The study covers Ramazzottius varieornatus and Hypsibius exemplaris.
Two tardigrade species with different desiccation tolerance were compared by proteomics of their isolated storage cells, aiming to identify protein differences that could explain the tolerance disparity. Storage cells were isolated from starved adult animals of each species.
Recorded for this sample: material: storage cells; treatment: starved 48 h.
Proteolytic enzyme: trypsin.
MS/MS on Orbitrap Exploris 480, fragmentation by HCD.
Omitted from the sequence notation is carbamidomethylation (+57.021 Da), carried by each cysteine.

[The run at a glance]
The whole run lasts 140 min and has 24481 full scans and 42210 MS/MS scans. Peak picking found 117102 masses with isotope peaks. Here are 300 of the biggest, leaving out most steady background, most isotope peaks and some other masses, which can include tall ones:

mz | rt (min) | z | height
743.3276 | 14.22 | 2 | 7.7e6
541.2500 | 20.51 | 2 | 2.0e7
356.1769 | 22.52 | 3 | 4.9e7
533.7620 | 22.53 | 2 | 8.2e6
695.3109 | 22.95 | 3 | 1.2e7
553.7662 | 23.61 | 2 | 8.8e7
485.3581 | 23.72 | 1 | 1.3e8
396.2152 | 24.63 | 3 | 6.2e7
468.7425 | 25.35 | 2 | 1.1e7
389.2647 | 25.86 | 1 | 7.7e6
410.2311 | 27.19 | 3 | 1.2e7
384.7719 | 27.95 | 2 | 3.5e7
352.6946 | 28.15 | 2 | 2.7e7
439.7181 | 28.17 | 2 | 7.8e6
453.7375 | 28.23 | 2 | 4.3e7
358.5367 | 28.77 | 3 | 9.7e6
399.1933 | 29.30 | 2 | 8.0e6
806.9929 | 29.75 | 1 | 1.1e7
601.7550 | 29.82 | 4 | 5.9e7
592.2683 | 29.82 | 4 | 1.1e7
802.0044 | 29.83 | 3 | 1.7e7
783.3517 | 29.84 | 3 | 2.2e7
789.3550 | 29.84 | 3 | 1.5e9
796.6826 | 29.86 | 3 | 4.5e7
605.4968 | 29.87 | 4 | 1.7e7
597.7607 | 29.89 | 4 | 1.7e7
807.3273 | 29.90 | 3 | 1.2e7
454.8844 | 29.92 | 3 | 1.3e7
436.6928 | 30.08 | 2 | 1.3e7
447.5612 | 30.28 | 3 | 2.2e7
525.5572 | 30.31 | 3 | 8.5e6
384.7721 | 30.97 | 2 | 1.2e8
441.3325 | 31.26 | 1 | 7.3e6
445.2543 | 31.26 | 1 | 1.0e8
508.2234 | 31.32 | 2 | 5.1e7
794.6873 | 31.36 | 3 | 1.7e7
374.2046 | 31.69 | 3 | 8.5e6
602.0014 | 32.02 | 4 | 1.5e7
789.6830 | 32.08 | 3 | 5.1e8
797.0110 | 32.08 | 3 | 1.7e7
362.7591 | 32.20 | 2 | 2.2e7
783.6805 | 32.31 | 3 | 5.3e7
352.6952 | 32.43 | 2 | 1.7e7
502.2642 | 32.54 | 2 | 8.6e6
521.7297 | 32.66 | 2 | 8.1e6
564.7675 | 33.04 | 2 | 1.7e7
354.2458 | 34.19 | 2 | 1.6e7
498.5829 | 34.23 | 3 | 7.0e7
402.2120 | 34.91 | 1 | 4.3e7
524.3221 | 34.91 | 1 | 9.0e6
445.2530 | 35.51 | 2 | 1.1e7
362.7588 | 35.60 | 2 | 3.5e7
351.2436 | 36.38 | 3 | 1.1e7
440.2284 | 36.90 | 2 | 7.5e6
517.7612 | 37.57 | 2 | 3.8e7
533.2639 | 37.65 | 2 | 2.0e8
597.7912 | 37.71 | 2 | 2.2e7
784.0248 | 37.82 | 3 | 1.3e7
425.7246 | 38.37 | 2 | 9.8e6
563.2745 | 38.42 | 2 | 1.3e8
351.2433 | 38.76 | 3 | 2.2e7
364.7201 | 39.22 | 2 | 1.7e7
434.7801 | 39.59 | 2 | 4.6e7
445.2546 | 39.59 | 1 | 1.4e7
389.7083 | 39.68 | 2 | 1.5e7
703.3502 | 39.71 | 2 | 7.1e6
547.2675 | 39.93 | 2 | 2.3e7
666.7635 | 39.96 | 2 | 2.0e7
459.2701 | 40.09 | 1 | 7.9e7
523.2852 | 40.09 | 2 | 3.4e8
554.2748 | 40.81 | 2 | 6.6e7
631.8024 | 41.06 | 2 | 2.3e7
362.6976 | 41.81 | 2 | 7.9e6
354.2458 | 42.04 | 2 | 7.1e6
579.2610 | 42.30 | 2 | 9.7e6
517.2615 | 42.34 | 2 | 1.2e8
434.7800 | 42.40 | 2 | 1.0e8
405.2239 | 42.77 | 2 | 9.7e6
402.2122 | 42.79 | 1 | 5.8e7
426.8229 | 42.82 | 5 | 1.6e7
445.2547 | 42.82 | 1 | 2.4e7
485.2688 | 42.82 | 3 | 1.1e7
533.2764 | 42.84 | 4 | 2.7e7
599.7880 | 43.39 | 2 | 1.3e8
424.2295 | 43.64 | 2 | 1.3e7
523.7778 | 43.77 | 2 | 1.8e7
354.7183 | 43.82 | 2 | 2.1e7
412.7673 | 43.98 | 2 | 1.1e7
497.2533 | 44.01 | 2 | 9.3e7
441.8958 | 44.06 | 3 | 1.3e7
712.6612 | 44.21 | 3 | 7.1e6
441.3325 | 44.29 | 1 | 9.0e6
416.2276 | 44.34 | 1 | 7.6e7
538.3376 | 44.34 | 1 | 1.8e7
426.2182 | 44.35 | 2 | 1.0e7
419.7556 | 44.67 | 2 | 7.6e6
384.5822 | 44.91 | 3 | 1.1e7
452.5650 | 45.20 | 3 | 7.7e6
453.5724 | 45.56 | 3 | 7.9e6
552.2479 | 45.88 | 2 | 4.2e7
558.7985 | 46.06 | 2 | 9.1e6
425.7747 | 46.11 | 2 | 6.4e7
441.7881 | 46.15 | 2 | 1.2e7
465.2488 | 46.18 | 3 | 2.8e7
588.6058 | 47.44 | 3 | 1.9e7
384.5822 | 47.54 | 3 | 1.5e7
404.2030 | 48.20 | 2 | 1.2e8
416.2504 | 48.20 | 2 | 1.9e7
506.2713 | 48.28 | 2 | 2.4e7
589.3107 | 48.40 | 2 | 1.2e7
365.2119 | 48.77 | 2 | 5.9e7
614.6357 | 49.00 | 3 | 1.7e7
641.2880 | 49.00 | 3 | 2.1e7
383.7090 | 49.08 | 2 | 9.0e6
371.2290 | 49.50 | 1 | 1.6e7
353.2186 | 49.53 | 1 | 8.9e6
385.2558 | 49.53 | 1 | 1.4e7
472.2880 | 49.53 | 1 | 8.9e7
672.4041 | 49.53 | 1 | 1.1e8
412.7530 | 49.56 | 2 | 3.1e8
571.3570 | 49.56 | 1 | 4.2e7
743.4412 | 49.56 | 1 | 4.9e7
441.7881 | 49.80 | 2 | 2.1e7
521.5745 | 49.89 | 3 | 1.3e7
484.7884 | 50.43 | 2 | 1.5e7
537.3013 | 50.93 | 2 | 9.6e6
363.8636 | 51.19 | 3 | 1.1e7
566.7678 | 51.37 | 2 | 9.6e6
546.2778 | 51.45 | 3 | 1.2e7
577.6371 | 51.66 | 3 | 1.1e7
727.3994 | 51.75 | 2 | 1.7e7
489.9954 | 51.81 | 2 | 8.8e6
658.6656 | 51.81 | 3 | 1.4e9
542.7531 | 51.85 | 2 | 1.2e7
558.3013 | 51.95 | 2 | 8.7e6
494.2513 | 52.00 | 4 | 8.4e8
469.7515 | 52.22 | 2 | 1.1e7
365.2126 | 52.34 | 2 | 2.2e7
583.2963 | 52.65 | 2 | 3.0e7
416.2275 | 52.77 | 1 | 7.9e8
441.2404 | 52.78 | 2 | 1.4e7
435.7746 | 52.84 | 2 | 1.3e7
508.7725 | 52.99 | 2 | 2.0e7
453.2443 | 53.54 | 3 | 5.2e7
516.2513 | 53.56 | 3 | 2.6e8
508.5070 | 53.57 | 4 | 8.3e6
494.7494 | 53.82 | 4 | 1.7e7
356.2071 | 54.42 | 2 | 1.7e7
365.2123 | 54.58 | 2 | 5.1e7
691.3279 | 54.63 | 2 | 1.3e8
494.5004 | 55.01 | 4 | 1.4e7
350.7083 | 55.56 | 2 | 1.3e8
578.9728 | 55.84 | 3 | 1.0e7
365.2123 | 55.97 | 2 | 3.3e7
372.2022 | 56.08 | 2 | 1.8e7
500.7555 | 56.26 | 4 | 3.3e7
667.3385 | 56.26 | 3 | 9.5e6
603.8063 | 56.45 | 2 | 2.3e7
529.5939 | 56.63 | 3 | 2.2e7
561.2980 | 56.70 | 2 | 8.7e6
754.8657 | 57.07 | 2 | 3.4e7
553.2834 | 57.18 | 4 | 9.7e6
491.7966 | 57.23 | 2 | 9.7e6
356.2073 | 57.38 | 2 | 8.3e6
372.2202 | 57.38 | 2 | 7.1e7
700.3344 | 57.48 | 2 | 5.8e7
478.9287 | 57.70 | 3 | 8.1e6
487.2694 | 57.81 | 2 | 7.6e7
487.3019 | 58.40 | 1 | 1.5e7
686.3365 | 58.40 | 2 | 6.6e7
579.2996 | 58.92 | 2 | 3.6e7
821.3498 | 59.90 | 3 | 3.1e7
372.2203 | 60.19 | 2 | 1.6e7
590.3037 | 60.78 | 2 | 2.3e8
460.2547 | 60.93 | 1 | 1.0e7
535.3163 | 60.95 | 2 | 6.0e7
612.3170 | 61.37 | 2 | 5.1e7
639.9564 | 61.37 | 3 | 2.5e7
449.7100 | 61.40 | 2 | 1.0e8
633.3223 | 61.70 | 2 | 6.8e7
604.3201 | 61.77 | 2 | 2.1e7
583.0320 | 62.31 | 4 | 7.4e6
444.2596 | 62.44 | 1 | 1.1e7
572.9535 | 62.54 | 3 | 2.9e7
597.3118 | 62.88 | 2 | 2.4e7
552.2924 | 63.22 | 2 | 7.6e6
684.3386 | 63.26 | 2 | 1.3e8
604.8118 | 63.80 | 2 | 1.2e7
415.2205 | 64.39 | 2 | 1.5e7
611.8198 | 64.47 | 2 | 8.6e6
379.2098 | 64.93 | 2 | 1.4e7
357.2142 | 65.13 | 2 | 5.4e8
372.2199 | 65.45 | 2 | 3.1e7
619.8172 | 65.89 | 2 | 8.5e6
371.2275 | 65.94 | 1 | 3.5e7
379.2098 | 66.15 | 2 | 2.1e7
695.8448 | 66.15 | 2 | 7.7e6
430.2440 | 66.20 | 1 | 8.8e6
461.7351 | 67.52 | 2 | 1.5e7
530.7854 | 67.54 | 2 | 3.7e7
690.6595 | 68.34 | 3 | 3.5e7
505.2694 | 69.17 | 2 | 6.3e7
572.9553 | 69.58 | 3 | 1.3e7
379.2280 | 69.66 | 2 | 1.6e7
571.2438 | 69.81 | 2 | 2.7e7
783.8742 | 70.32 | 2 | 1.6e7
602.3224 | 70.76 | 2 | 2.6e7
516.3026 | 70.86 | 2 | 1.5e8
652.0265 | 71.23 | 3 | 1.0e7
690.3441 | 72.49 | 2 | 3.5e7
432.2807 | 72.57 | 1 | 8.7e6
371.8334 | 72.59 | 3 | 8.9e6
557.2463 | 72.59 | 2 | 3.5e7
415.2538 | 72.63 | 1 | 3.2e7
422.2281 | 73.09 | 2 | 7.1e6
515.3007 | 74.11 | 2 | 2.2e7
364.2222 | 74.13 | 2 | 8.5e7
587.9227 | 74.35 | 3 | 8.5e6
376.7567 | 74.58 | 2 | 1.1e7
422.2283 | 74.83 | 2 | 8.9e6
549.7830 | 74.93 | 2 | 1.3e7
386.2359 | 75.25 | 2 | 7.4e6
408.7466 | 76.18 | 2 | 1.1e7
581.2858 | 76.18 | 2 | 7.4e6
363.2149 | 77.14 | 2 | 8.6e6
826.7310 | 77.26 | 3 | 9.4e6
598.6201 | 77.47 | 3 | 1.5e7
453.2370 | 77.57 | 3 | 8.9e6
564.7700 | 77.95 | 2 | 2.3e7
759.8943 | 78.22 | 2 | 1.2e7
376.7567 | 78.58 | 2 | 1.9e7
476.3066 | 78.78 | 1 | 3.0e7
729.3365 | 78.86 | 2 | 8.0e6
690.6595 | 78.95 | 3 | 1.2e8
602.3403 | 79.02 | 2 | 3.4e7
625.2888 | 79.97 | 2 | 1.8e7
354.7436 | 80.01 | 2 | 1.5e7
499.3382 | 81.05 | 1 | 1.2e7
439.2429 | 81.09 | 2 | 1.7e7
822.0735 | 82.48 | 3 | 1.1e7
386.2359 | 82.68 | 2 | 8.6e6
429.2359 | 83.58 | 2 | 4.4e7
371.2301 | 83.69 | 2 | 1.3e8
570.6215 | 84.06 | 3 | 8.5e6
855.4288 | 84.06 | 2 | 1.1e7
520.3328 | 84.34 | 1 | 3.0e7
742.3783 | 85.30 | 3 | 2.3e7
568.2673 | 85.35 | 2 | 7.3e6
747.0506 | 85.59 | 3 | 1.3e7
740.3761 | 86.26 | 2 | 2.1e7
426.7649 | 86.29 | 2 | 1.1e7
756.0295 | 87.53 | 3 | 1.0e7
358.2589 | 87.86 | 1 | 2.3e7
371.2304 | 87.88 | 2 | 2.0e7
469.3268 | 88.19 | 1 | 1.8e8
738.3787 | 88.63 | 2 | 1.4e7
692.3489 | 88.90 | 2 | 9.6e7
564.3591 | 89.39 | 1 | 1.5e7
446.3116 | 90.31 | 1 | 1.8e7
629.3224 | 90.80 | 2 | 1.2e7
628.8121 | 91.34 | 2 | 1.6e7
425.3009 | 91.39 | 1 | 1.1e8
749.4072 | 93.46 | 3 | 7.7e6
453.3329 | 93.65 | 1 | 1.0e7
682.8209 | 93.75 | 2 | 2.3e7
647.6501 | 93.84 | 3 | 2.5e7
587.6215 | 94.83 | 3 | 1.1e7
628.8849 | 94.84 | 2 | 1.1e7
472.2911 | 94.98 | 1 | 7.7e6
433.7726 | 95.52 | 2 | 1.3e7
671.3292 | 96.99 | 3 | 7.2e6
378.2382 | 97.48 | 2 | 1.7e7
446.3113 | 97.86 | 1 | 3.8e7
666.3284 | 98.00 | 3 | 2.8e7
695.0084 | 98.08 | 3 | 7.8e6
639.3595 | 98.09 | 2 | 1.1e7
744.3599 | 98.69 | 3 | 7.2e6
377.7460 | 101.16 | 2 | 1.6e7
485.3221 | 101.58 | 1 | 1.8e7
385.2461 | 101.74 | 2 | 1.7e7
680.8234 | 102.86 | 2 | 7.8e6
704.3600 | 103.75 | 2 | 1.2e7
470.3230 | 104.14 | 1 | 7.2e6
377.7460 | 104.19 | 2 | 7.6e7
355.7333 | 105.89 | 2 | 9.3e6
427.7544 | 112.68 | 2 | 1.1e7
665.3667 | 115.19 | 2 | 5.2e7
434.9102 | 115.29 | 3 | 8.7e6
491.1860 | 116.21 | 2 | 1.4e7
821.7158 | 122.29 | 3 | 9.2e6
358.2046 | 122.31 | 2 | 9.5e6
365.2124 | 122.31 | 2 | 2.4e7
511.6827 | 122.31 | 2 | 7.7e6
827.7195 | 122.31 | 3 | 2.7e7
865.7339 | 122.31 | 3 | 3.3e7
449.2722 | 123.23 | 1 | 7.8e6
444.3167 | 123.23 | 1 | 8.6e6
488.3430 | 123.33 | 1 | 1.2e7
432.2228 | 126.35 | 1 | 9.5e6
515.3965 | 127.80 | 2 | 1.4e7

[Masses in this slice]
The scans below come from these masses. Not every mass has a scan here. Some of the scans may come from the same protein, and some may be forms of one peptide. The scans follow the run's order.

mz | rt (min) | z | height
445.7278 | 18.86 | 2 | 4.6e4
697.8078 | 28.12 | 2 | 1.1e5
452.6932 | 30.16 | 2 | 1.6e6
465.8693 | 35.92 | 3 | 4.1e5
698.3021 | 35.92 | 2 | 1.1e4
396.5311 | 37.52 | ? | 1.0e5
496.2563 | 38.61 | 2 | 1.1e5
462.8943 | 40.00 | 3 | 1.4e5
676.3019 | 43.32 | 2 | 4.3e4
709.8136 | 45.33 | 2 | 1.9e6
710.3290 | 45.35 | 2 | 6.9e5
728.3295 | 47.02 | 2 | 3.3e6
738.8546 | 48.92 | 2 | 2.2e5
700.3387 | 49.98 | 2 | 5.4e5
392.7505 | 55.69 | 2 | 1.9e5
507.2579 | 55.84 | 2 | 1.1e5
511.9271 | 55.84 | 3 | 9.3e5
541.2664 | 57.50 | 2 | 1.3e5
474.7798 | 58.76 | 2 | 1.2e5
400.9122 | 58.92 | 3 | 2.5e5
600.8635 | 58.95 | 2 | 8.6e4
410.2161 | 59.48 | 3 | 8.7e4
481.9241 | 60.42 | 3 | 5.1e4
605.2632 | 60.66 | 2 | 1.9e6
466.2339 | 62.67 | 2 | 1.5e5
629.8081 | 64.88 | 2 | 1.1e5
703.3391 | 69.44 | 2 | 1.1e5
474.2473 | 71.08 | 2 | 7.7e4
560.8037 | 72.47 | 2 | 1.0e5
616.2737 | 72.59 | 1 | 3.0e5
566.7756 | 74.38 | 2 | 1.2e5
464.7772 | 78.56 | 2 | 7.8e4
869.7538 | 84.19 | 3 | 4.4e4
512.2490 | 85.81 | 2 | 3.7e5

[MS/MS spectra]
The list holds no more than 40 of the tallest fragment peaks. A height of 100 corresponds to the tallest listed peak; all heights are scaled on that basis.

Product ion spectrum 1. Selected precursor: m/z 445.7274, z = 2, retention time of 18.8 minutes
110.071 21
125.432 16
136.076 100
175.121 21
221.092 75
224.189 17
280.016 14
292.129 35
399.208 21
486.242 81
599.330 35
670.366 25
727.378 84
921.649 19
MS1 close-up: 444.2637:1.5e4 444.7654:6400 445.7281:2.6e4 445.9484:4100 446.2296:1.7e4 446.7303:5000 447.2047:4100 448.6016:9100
Proposed peptide: YGAISSHR 0.99
From: Polyadenylate-binding protein (BV898_00825, A0A1W0XCD9)
Annotated peaks: 175.121 y1 | 399.208 y3 | 486.242 y4 | 599.330 y5 | 670.366 y6 | 727.378 y7 | 221.092 b2 | 292.129 b3 | 110.071 imm(H) | 136.076 imm(Y)

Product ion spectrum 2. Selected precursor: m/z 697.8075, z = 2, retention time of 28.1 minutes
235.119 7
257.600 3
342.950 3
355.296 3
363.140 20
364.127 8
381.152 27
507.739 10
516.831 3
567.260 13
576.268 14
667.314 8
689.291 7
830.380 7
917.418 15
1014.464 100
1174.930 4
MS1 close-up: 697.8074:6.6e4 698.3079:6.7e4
Proposed peptide: NEHPSYGYSGQR 0.90
From: Uncharacterized protein (BV898_01079, A0A1W0XD83)
Annotated peaks: 667.314 y6 | 830.380 y7 | 917.418 y8 | 1014.464 y9 | 507.739 y9++ | 576.268 y10++ | 381.152 b3 | 567.260 y10-H2O++ | 363.140 b3-H2O | 364.127 b3-NH3 | 689.291 p-NH3++ | 235.119 HP internal

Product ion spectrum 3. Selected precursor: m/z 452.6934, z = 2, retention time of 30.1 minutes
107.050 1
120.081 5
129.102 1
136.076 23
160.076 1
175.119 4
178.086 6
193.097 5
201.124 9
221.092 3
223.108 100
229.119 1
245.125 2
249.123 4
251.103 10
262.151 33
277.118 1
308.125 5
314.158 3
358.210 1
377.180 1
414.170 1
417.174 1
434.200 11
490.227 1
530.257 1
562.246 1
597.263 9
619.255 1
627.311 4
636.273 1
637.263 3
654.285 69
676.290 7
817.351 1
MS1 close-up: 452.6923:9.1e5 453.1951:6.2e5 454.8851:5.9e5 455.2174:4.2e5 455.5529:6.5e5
Proposed peptide: SYGYGDSR 0.99
From: Uncharacterized protein (BV898_01079, A0A1W0XD83)
Annotated peaks: 175.119 y1 | 262.151 y2 | 377.180 y3 | 434.200 y4 | 597.263 y5 | 654.285 y6 | 817.351 y7 | 251.103 b2 | 308.125 b3 | 245.125 y2-NH3 | 417.174 y4-NH3 | 636.273 y6-H2O | 637.263 y6-NH3 | 223.108 a2 | 193.097 YG-CO internal | 221.092 YG internal | 136.076 imm(Y)

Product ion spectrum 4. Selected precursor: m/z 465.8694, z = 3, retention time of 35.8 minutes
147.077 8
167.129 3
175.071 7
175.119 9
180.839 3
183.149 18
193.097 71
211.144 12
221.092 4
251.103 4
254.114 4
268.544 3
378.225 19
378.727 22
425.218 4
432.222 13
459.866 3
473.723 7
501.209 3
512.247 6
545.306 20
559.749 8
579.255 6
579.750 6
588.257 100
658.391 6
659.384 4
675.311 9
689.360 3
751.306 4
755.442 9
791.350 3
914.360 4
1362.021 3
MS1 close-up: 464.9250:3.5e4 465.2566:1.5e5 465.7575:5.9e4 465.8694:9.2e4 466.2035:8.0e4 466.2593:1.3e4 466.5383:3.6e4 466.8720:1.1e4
Proposed peptide: GYGGDRDYSYSR 0.99
From: Uncharacterized protein (BV898_01079, A0A1W0XD83)
Annotated peaks: 175.119 y1 | 425.218 y3 | 512.247 y4 | 675.311 y5 | 473.723 y7++ | 559.749 y9++ | 588.257 y10++ | 221.092 b2 | 579.255 y10-H2O++ | 579.750 y10-NH3++ | 193.097 a2 | 459.866 p-H2O+++ | 251.103 YS internal

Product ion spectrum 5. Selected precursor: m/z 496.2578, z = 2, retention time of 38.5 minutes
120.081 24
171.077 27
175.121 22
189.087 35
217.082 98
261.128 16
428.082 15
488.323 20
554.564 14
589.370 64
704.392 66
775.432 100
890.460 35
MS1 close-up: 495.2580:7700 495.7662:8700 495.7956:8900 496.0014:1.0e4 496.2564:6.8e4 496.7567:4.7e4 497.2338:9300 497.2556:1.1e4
Proposed peptide: TDADTTLVR 0.99
From: T-complex protein 1 subunit zeta (BV898_01048, A0A1W0XD17)
Annotated peaks: 175.121 y1 | 488.323 y4 | 589.370 y5 | 704.392 y6 | 775.432 y7 | 890.460 y8 | 217.082 b2 | 189.087 a2

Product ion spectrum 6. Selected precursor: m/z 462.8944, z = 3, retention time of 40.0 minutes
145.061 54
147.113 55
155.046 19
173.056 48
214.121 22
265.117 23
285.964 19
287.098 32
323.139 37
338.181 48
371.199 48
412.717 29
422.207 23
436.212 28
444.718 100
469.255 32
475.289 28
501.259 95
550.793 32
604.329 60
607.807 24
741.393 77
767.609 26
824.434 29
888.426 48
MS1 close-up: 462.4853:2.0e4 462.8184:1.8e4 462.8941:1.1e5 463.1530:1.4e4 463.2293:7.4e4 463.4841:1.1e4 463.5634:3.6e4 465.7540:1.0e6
Proposed peptide: DGNVLM(+15.99)HESQIK 0.99
From: T-complex protein 1 subunit zeta (BV898_01048, A0A1W0XD17)
Annotated peaks: 147.113 y1 | 475.289 y4 | 604.329 y5 | 741.393 y6 | 371.199 y6++ | 888.426 y7 | 444.718 y7++ | 501.259 y8++ | 550.793 y9++ | 173.056 b2 | 287.098 b3 | 412.717 y7-CH4SO++ | 155.046 b2-H2O | 145.061 a2 | 214.121 NV internal

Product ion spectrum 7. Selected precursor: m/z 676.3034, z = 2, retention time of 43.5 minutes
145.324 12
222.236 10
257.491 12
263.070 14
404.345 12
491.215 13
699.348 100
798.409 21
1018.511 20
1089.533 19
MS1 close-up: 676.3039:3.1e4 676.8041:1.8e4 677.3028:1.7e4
Proposed peptide: DM(+15.99)AGYVPPEGSGR 0.90
From: High mobility group protein DSP1 (BV898_09620, A0A1W0WMA9)
Annotated peaks: 699.348 y7 | 798.409 y8 | 1018.511 y10 | 1089.533 y11 | 263.070 b2

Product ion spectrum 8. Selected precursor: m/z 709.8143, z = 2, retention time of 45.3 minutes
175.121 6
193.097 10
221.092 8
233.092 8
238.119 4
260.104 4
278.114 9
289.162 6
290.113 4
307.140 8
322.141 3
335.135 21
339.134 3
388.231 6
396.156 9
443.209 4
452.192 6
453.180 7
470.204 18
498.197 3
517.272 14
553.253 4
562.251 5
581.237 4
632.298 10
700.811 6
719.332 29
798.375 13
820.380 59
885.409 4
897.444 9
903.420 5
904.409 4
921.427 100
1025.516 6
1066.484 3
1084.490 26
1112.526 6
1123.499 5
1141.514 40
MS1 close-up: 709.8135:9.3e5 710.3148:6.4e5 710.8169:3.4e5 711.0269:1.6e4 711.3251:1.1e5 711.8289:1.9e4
Proposed peptide: GGYGYTTSDEVNR 0.99
From: Uncharacterized protein (BV898_01079, A0A1W0XD83)
Annotated peaks: 175.121 y1 | 289.162 y2 | 388.231 y3 | 517.272 y4 | 632.298 y5 | 719.332 y6 | 820.380 y7 | 921.427 y8 | 1084.490 y9 | 1141.514 y10 | 278.114 b3 | 335.135 b4 | 498.197 b5 | 903.420 y8-H2O | 904.409 y8-NH3 | 1066.484 y9-H2O | 1123.499 y10-H2O | 562.251 y10-H2O++ | 260.104 b3-H2O | 581.237 b6-H2O | 307.140 a4 | 470.204 a5 | 700.811 p-H2O++ | 193.097 GY-CO internal | 221.092 GY internal | 322.141 GYT internal

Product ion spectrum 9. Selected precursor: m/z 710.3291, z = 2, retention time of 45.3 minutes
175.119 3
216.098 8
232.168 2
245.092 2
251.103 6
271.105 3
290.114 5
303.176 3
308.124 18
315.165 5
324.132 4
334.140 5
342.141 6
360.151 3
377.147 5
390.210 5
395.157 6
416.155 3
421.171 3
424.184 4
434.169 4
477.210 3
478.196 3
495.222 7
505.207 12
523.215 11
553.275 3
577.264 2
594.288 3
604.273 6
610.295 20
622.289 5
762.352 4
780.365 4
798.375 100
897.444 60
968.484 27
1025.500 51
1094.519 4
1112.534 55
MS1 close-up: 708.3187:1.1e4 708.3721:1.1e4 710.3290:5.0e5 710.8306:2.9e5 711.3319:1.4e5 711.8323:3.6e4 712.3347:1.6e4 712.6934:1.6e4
Proposed peptide: SGYSGAVSTGYSGAR 0.99
From: Uncharacterized protein (BV898_01079, A0A1W0XD83)
Annotated peaks: 175.119 y1 | 303.176 y3 | 390.210 y4 | 553.275 y5 | 610.295 y6 | 798.375 y8 | 897.444 y9 | 968.484 y10 | 1025.500 y11 | 1112.534 y12 | 308.124 b3 | 395.157 b4 | 523.215 b6 | 622.289 b7 | 780.365 y8-H2O | 1094.519 y12-H2O | 290.114 b3-H2O | 377.147 b4-H2O | 434.169 b5-H2O | 505.207 b6-H2O | 604.273 b7-H2O | 495.222 a6 | 594.288 a7 | 216.098 SGA internal | 251.103 YS internal | 315.165 SGAV internal

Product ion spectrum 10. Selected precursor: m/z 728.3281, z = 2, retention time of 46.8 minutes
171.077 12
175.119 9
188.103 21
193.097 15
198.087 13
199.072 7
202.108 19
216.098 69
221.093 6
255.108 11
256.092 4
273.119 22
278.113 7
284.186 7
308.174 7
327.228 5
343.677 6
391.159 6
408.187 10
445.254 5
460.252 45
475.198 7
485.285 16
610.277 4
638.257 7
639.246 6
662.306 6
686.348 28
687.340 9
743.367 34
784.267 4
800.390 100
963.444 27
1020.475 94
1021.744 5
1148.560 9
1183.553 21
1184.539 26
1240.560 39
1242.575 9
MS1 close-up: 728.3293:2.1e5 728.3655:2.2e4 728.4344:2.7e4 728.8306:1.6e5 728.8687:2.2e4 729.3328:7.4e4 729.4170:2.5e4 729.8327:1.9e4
Proposed peptide: NTGYGYGGPEPTSR 0.99
From: Uncharacterized protein (BV898_01079, A0A1W0XD83)
Annotated peaks: 175.119 y1 | 460.252 y4 | 686.348 y6 | 743.367 y7 | 800.390 y8 | 1020.475 y10 | 1240.560 y12 | 216.098 b2 | 273.119 b3 | 662.306 y13-H2O++ | 198.087 b2-H2O | 199.072 b2-NH3 | 255.108 b3-H2O | 256.092 b3-NH3 | 475.198 b5-H2O | 638.257 b6-H2O | 639.246 b6-NH3 | 188.103 a2 | 193.097 GY-CO internal | 221.093 GY internal | 278.113 GYG internal

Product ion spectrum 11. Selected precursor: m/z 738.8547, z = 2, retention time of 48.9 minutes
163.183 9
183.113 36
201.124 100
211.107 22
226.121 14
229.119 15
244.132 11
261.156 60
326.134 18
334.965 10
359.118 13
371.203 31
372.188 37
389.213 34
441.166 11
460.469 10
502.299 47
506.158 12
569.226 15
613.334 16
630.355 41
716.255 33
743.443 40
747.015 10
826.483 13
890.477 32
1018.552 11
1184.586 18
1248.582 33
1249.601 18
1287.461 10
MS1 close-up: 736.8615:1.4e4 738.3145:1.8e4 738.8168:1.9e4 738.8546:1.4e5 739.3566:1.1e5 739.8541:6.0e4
Proposed peptide: EVDDQM(+15.99)LQIQNK 0.99
From: Tubulin beta chain (BV898_09557, A0A1W0WM20)
Annotated peaks: 261.156 y2 | 389.213 y3 | 502.299 y4 | 630.355 y5 | 743.443 y6 | 890.477 y7 | 1018.552 y8 | 1248.582 y10 | 229.119 b2 | 244.132 y2-NH3 | 371.203 y3-H2O | 372.188 y3-NH3 | 613.334 y5-NH3 | 826.483 y7-CH4SO | 1184.586 y10-CH4SO | 211.107 b2-H2O | 326.134 b3-H2O | 441.166 b4-H2O | 569.226 b5-H2O | 716.255 b6-H2O | 201.124 a2 | 359.118 DDQ internal | 506.158 DDQM(+15.99) internal

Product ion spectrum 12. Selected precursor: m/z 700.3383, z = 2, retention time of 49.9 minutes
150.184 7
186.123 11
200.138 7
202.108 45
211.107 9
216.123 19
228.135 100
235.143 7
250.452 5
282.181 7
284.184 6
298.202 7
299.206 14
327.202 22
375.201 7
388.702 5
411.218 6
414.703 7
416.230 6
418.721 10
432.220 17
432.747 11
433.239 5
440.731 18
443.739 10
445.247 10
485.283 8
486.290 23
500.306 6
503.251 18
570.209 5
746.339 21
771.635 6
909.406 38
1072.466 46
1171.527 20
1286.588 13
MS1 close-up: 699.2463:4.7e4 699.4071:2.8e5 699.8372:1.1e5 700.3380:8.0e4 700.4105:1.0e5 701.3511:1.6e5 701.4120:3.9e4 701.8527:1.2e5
Proposed peptide: INVYYNEAGNNK as its M+1 isotope 0.99
From: Tubulin beta chain (BV898_09557, A0A1W0WM20)
Annotated peaks: 375.201 y3 | 432.220 y4 | 503.251 y5 | 746.339 y7 | 909.406 y8 | 1072.466 y9 | 1171.527 y10 | 228.135 b2 | 327.202 b3 | 211.107 b2-NH3 | 200.138 a2 | 299.206 a3

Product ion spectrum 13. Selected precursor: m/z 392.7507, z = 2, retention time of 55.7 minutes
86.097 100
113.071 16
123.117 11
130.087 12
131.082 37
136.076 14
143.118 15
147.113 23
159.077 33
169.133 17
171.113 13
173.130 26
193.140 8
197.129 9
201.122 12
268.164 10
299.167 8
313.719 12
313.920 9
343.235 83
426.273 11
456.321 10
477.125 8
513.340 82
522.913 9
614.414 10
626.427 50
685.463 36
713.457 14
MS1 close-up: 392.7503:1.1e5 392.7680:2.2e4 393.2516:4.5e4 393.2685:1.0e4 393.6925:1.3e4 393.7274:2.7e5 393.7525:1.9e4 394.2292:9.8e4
Proposed peptide: ASLGLPVK 0.95
From: High mobility group protein DSP1 (BV898_09620, A0A1W0WMA9)
Annotated peaks: 147.113 y1 | 343.235 y3 | 456.321 y4 | 513.340 y5 | 626.427 y6 | 313.719 y6++ | 713.457 y7 | 159.077 b2 | 130.087 y1-NH3 | 131.082 a2 | 143.118 LG-CO internal | 169.133 PV-CO internal | 171.113 LG internal | 173.130 SL-CO internal | 197.129 PV internal | 201.122 SL internal | 268.164 GLP internal | 86.097 imm(L/I)

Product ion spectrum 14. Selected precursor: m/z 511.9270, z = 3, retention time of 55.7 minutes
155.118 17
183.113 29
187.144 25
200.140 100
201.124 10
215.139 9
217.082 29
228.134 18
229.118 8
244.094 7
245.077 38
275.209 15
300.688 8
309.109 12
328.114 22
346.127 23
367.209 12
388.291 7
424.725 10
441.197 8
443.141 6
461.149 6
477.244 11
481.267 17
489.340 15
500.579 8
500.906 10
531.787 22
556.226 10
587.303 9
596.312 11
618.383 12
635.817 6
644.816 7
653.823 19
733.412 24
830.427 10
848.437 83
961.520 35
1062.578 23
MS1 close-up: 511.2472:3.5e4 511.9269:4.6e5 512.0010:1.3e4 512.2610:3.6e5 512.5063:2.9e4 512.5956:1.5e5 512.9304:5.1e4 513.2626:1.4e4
Proposed peptide: NLDETIDDETLKK 0.99
From: Polyadenylate-binding protein (BV898_00825, A0A1W0XCD9)
Annotated peaks: 275.209 y2 | 388.291 y3 | 489.340 y4 | 618.383 y5 | 733.412 y6 | 367.209 y6++ | 848.437 y7 | 424.725 y7++ | 961.520 y8 | 481.267 y8++ | 1062.578 y9 | 531.787 y9++ | 596.312 y10++ | 653.823 y11++ | 228.134 b2 | 300.688 y5-H2O++ | 830.427 y7-H2O | 587.303 y10-H2O++ | 644.816 y11-H2O++ | 556.226 b5-NH3 | 200.140 a2 | 187.144 TI-CO internal | 201.124 LD-CO internal | 215.139 TI internal | 217.082 DE-CO internal | 229.118 LD internal | 245.077 DE internal | 328.114 DET-H2O internal | 346.127 DET internal | 461.149 DDET internal

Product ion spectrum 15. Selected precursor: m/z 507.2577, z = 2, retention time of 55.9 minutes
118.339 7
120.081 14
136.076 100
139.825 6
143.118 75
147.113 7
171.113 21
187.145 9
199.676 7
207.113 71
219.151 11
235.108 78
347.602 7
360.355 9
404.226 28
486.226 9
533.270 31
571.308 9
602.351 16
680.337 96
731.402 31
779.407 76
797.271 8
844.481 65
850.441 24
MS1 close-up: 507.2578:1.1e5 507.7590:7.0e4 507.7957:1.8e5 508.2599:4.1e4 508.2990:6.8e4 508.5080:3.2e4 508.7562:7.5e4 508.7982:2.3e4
Proposed peptide: YAVFETGAR 0.95
From: Isocitrate dehydrogenase [NAD] subunit, mitochondrial (BV898_02320, A0A1W0X9A4)
Annotated peaks: 404.226 y4 | 533.270 y5 | 680.337 y6 | 779.407 y7 | 850.441 y8 | 235.108 b2 | 207.113 a2 | 143.118 AV-CO internal | 171.113 AV internal | 120.081 imm(F) | 136.076 imm(Y)

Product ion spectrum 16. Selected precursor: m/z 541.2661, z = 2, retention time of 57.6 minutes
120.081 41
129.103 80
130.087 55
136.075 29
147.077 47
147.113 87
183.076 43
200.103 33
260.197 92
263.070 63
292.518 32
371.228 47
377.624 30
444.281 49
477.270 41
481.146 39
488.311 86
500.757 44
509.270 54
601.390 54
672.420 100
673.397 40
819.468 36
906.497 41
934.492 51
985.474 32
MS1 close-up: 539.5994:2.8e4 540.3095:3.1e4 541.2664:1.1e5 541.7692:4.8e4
Proposed peptide: M(+15.99)DM(+15.99)ALVELK 0.99
From: Serpin B4 (BV898_07911, A0A1W0WRY9)
Annotated peaks: 147.113 y1 | 260.197 y2 | 488.311 y4 | 601.390 y5 | 672.420 y6 | 819.468 y7 | 934.492 y8 | 263.070 b2 | 481.146 b4 | 129.103 y1-H2O | 130.087 y1-NH3 | 371.228 y3-H2O | 509.270 p-CH4SO++

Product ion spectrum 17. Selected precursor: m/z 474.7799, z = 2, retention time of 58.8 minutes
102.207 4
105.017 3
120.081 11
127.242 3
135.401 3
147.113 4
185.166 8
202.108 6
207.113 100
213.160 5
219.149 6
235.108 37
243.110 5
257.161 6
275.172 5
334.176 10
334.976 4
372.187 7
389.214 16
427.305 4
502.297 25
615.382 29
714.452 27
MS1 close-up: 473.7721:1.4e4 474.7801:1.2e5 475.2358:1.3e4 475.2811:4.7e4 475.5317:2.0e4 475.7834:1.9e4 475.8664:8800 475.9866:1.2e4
Proposed peptide: SFVIINQK 0.99
From: T-complex protein 1 subunit zeta (BV898_01048, A0A1W0XD17)
Annotated peaks: 147.113 y1 | 275.172 y2 | 389.214 y3 | 502.297 y4 | 615.382 y5 | 714.452 y6 | 235.108 b2 | 334.176 b3 | 257.161 y2-H2O | 372.187 y3-NH3 | 207.113 a2 | 185.166 VI-CO internal | 213.160 VI internal | 243.110 NQ internal | 120.081 imm(F)

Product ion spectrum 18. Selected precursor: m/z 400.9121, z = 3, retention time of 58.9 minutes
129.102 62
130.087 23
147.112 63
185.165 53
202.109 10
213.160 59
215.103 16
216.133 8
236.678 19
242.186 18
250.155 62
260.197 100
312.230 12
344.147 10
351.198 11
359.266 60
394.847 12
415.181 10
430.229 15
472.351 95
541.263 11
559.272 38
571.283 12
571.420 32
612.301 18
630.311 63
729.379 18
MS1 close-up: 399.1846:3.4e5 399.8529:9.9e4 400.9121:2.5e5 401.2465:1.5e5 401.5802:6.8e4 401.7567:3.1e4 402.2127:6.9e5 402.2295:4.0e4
Proposed peptide: SKVDEAVLVLK 0.99
From: Polyadenylate-binding protein (BV898_00825, A0A1W0XCD9)
Annotated peaks: 147.112 y1 | 260.197 y2 | 359.266 y3 | 472.351 y4 | 236.678 y4++ | 571.420 y5 | 216.133 b2 | 430.229 b4 | 559.272 b5 | 630.311 b6 | 729.379 b7 | 129.102 y1-H2O | 130.087 y1-NH3 | 242.186 y2-H2O | 541.263 b5-H2O | 612.301 b6-H2O | 185.165 VL-CO internal | 213.160 VL internal | 215.103 VD internal | 312.230 VLV internal | 344.147 VDE internal | 415.181 VDEA internal

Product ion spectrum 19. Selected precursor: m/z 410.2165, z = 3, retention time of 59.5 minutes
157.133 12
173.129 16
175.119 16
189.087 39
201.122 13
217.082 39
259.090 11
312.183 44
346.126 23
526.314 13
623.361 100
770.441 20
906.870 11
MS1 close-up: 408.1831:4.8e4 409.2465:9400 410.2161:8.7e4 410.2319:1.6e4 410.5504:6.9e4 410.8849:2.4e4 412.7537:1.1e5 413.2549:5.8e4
Proposed peptide: LSEEFPTLHR 0.99
From: Purple acid phosphatase (BV898_05858, A0A1W0WXZ0)
Annotated peaks: 175.119 y1 | 312.183 y2 | 526.314 y4 | 623.361 y5 | 770.441 y6 | 201.122 b2 | 173.129 a2 | 189.087 SE-CO internal | 217.082 SE internal | 346.126 SEE internal

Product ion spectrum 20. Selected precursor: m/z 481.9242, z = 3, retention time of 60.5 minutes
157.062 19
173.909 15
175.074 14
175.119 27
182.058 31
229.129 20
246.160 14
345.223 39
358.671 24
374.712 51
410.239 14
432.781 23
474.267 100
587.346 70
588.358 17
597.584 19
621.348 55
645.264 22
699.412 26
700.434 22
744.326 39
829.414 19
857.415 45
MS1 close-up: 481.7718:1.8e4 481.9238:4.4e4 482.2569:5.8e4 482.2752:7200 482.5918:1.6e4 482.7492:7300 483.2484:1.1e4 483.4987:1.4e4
Proposed peptide: SDGNRDVLLEVAR 0.99
From: T-complex protein 1 subunit zeta (BV898_01048, A0A1W0XD17)
Annotated peaks: 175.119 y1 | 246.160 y2 | 345.223 y3 | 474.267 y4 | 587.346 y5 | 700.434 y6 | 621.348 y11++ | 645.264 b6 | 744.326 b7 | 857.415 b8 | 229.129 y2-NH3 | 175.074 a2 | 829.414 a8

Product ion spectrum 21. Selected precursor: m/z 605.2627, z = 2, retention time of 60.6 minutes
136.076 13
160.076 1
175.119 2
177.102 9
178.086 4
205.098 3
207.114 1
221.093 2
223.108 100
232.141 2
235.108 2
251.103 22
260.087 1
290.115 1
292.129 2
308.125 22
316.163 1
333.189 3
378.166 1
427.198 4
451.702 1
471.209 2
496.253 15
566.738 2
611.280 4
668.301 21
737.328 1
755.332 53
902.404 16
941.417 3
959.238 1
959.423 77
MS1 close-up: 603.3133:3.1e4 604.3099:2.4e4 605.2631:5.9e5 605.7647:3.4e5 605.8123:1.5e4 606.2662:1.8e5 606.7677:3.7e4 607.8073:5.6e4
Proposed peptide: SYGFSGDYTGR 0.99
From: Uncharacterized protein (BV898_01079, A0A1W0XD83)
Annotated peaks: 175.119 y1 | 232.141 y2 | 333.189 y3 | 496.253 y4 | 611.280 y5 | 668.301 y6 | 755.332 y7 | 378.166 y7++ | 902.404 y8 | 451.702 y8++ | 959.423 y9 | 251.103 b2 | 308.125 b3 | 316.163 y3-NH3 | 737.328 y7-H2O | 941.417 y9-H2O | 471.209 y9-H2O++ | 290.115 b3-H2O | 223.108 a2 | 177.102 GF-CO internal | 205.098 GF internal | 207.114 FS-CO internal | 221.093 YG internal | 235.108 FS internal | 260.087 SGD internal | 292.129 GFS internal | 136.076 imm(Y)

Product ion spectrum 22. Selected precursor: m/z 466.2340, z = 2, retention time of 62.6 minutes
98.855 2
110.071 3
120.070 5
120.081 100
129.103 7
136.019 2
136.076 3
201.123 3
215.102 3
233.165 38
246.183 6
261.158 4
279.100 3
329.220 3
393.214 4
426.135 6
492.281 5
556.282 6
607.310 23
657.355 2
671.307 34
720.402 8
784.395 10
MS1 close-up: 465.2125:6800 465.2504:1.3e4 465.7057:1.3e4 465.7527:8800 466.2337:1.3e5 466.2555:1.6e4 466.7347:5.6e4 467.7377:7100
Proposed peptide: FLDYM(+15.99)VK 0.99
From: Glycine--tRNA ligase (RvY_09572-1, A0A1D1VBZ8, Ramazzottius varieornatus)
Annotated peaks: 246.183 y2 | 393.214 y3 | 556.282 y4 | 671.307 y5 | 784.395 y6 | 261.158 b2 | 129.103 y1-H2O | 329.220 y3-CH4SO | 492.281 y4-CH4SO | 607.310 y5-CH4SO | 233.165 a2 | 279.100 DY internal | 426.135 DYM(+15.99) internal | 120.081 imm(F) | 136.076 imm(Y)

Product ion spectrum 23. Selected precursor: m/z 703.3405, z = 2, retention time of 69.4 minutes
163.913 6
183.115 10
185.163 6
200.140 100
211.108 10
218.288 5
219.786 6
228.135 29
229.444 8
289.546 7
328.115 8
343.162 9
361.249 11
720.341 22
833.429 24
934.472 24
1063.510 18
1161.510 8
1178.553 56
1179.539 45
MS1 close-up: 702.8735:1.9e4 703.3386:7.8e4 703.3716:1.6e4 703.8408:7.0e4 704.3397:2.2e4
Against scan 14, the neutral mass is about 128.09 Da lighter. Shared peaks include that scan's b2. Shifted by that mass: scan 14's y4 to 361.249 (y3 here), y7 to 720.341 (y6 here), y8 to 833.429 (y7 here), y9 to 934.472 (y8 here).
Proposed peptide: NLDETIDDETLK 0.99
From: Polyadenylate-binding protein (BV898_00825, A0A1W0XCD9)
Annotated peaks: 361.249 y3 | 720.341 y6 | 833.429 y7 | 934.472 y8 | 1063.510 y9 | 1178.553 y10 | 228.135 b2 | 343.162 b3 | 1161.510 y10-NH3 | 211.108 b2-NH3 | 200.140 a2

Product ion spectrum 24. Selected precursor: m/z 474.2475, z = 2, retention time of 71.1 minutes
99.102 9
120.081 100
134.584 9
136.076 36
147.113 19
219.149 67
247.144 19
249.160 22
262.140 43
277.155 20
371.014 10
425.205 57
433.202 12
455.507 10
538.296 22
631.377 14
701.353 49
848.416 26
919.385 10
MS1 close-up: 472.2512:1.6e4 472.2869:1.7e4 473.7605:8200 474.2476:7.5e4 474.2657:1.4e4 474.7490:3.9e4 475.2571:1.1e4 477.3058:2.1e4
Proposed peptide: VFYLYDK 0.99
From: Serpin B4 (BV898_07911, A0A1W0WRY9)
Annotated peaks: 147.113 y1 | 262.140 y2 | 425.205 y3 | 538.296 y4 | 701.353 y5 | 848.416 y6 | 247.144 b2 | 219.149 a2 | 249.160 YL-CO internal | 277.155 YL internal | 120.081 imm(F) | 136.076 imm(Y)

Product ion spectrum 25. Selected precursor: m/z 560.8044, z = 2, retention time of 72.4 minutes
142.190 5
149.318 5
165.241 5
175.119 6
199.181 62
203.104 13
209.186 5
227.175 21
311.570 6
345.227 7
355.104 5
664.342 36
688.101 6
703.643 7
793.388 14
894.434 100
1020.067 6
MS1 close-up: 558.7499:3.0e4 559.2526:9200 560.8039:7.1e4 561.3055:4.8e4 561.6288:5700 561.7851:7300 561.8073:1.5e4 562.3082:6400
Proposed peptide: LITEGFDVAR 0.99
From: T-complex protein 1 subunit zeta (BV898_01048, A0A1W0XD17)
Annotated peaks: 175.119 y1 | 345.227 y3 | 664.342 y6 | 793.388 y7 | 894.434 y8 | 227.175 b2 | 199.181 a2

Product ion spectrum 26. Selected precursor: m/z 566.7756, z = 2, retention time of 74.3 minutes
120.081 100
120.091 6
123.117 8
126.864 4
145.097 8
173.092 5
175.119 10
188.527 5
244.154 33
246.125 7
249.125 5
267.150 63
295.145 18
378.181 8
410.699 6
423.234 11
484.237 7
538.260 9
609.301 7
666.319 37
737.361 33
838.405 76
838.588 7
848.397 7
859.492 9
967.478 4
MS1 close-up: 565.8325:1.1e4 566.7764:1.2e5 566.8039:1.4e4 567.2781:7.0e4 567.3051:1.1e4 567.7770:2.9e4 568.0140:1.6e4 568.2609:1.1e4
Proposed peptide: FFTAGADTFR 0.99
From: Serpin B4 (BV898_07911, A0A1W0WRY9)
Annotated peaks: 175.119 y1 | 423.234 y3 | 538.260 y4 | 609.301 y5 | 666.319 y6 | 737.361 y7 | 838.405 y8 | 295.145 b2 | 410.699 y8-H2O++ | 484.237 y9-H2O++ | 378.181 b3-H2O | 267.150 a2 | 145.097 TA-CO internal | 173.092 TA internal | 249.125 FT internal | 120.081 imm(F)

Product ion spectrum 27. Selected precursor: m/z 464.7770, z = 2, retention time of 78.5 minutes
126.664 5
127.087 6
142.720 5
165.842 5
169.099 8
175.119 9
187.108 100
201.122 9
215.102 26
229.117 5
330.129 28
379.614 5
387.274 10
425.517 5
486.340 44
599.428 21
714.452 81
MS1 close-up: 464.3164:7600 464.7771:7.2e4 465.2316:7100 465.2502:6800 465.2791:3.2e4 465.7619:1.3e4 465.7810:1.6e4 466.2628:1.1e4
Proposed peptide: DVDIVVIR 0.98
From: Isocitrate dehydrogenase [NAD] subunit, mitochondrial (BV898_02320, A0A1W0X9A4)
Annotated peaks: 175.119 y1 | 387.274 y3 | 486.340 y4 | 599.428 y5 | 714.452 y6 | 215.102 b2 | 330.129 b3 | 187.108 a2 | 201.122 DI-CO internal | 229.117 DI internal

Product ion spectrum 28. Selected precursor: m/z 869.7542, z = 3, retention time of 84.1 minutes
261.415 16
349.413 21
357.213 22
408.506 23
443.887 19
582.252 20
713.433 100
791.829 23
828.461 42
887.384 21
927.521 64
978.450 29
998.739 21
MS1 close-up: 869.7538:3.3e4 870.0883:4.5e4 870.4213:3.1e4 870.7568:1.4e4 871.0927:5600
Proposed peptide: SVEHEPAVEEESDELVDPQTVLR 0.60
From: Cytochrome b-c1 complex subunit 6 (BV898_02208, A0A1W0X8K6), if the peptide is right
Annotated peaks: 713.433 y6 | 357.213 y6++ | 828.461 y7 | 927.521 y8 | 582.252 b5 | 978.450 b9

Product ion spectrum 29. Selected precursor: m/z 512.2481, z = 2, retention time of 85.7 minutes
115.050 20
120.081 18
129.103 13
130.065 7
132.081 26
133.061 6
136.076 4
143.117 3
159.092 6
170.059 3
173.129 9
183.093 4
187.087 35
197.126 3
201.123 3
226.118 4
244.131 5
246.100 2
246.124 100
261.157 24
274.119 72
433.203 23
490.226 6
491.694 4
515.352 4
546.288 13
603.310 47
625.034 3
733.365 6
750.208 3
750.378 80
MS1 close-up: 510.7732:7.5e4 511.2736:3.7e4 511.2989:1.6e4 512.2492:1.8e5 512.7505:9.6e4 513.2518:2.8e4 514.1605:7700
Proposed peptide: SWFGLGDNK 0.95
From: Uncharacterized protein (BV898_01079, A0A1W0XD83)
Annotated peaks: 261.157 y2 | 433.203 y4 | 546.288 y5 | 603.310 y6 | 750.378 y7 | 274.119 b2 | 129.103 y1-H2O | 244.131 y2-NH3 | 246.124 a2 | 120.081 imm(F) | 159.092 imm(W)

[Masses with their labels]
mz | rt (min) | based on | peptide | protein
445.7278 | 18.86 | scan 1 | YGAISSHR | Polyadenylate-binding protein (A0A1W0XCD9)
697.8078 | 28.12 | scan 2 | NEHPSYGYSGQR | Uncharacterized protein (A0A1W0XD83)
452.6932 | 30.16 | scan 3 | SYGYGDSR | Uncharacterized protein (A0A1W0XD83)
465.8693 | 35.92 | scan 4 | GYGGDRDYSYSR | Uncharacterized protein (A0A1W0XD83)
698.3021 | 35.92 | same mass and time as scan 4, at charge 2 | GYGGDRDYSYSR | Uncharacterized protein (A0A1W0XD83)
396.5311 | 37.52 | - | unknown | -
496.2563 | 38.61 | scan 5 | TDADTTLVR | T-complex protein 1 subunit zeta (A0A1W0XD17)
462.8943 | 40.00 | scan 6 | DGNVLM(+15.99)HESQIK | T-complex protein 1 subunit zeta (A0A1W0XD17)
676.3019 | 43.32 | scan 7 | DM(+15.99)AGYVPPEGSGR | High mobility group protein DSP1 (A0A1W0WMA9)
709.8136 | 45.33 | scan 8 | GGYGYTTSDEVNR | Uncharacterized protein (A0A1W0XD83)
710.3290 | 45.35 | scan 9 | SGYSGAVSTGYSGAR | Uncharacterized protein (A0A1W0XD83)
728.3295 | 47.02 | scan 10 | NTGYGYGGPEPTSR | Uncharacterized protein (A0A1W0XD83)
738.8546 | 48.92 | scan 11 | EVDDQM(+15.99)LQIQNK | Tubulin beta chain (A0A1W0WM20)
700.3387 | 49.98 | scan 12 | INVYYNEAGNNK as its M+1 isotope | Tubulin beta chain (A0A1W0WM20)
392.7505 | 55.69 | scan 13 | ASLGLPVK | High mobility group protein DSP1 (A0A1W0WMA9)
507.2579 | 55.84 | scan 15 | YAVFETGAR | Isocitrate dehydrogenase [NAD] subunit, mitochondrial (A0A1W0X9A4)
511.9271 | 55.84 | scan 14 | NLDETIDDETLKK | Polyadenylate-binding protein (A0A1W0XCD9)
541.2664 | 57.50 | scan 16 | M(+15.99)DM(+15.99)ALVELK | Serpin B4 (A0A1W0WRY9)
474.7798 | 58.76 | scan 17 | SFVIINQK | T-complex protein 1 subunit zeta (A0A1W0XD17)
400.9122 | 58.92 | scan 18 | SKVDEAVLVLK | Polyadenylate-binding protein (A0A1W0XCD9)
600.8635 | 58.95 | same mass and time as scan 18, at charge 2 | SKVDEAVLVLK | Polyadenylate-binding protein (A0A1W0XCD9)
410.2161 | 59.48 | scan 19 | LSEEFPTLHR | Purple acid phosphatase (A0A1W0WXZ0)
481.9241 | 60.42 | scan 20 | SDGNRDVLLEVAR | T-complex protein 1 subunit zeta (A0A1W0XD17)
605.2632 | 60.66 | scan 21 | SYGFSGDYTGR | Uncharacterized protein (A0A1W0XD83)
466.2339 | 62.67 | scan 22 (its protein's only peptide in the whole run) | FLDYM(+15.99)VK | Glycine--tRNA ligase (A0A1D1VBZ8) (rests on one peptide)
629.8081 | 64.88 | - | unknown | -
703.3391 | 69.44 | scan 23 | NLDETIDDETLK | Polyadenylate-binding protein (A0A1W0XCD9)
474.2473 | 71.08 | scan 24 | VFYLYDK | Serpin B4 (A0A1W0WRY9)
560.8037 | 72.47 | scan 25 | LITEGFDVAR | T-complex protein 1 subunit zeta (A0A1W0XD17)
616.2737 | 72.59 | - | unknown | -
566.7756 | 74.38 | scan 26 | FFTAGADTFR | Serpin B4 (A0A1W0WRY9)
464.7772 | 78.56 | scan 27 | DVDIVVIR | Isocitrate dehydrogenase [NAD] subunit, mitochondrial (A0A1W0X9A4)
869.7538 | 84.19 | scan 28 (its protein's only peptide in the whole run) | SVEHEPAVEEESDELVDPQTVLR (uncertain) | Cytochrome b-c1 complex subunit 6 (A0A1W0X8K6), if the peptide is right (rests on one peptide)
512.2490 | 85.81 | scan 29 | SWFGLGDNK | Uncharacterized protein (A0A1W0XD83)

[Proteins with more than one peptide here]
- Scans 1, 14, 18 and 23: 4 peptides of Polyadenylate-binding protein (BV898_00825, A0A1W0XCD9). These scans cover residues 216-223, 308-320 and 656-666 of its 703 residues.
- Scans 2, 3, 4, 8, 9, 10, 21 and 29: 8 peptides of Uncharacterized protein (BV898_01079, A0A1W0XD83). These scans cover residues 29-37, 55-66, 73-100, 157-167, 186-197 and 214-235 of its 266 residues.
- Scans 5, 6, 17, 20 and 25: 5 peptides of T-complex protein 1 subunit zeta (BV898_01048, A0A1W0XD17). These scans cover residues 59-70, 118-127, 141-153, 200-208 and 289-296 of its 539 residues.
- Scans 7 and 13: 2 peptides of High mobility group protein DSP1 (BV898_09620, A0A1W0WMA9). These scans cover residues 453-465 and 548-555 of its 590 residues.
- Scans 11 and 12: 2 peptides of Tubulin beta chain (BV898_09557, A0A1W0WM20). These scans cover residues 47-58 and 325-336 of its 448 residues.
- Scans 15 and 27: 2 peptides of Isocitrate dehydrogenase [NAD] subunit, mitochondrial (BV898_02320, A0A1W0X9A4). These scans cover residues 477-484 and 620-628 of its 1337 residues.
- Scans 16, 24 and 26: 3 peptides of Serpin B4 (BV898_07911, A0A1W0WRY9). These scans cover residues 246-255, 266-272 and 320-328 of its 383 residues.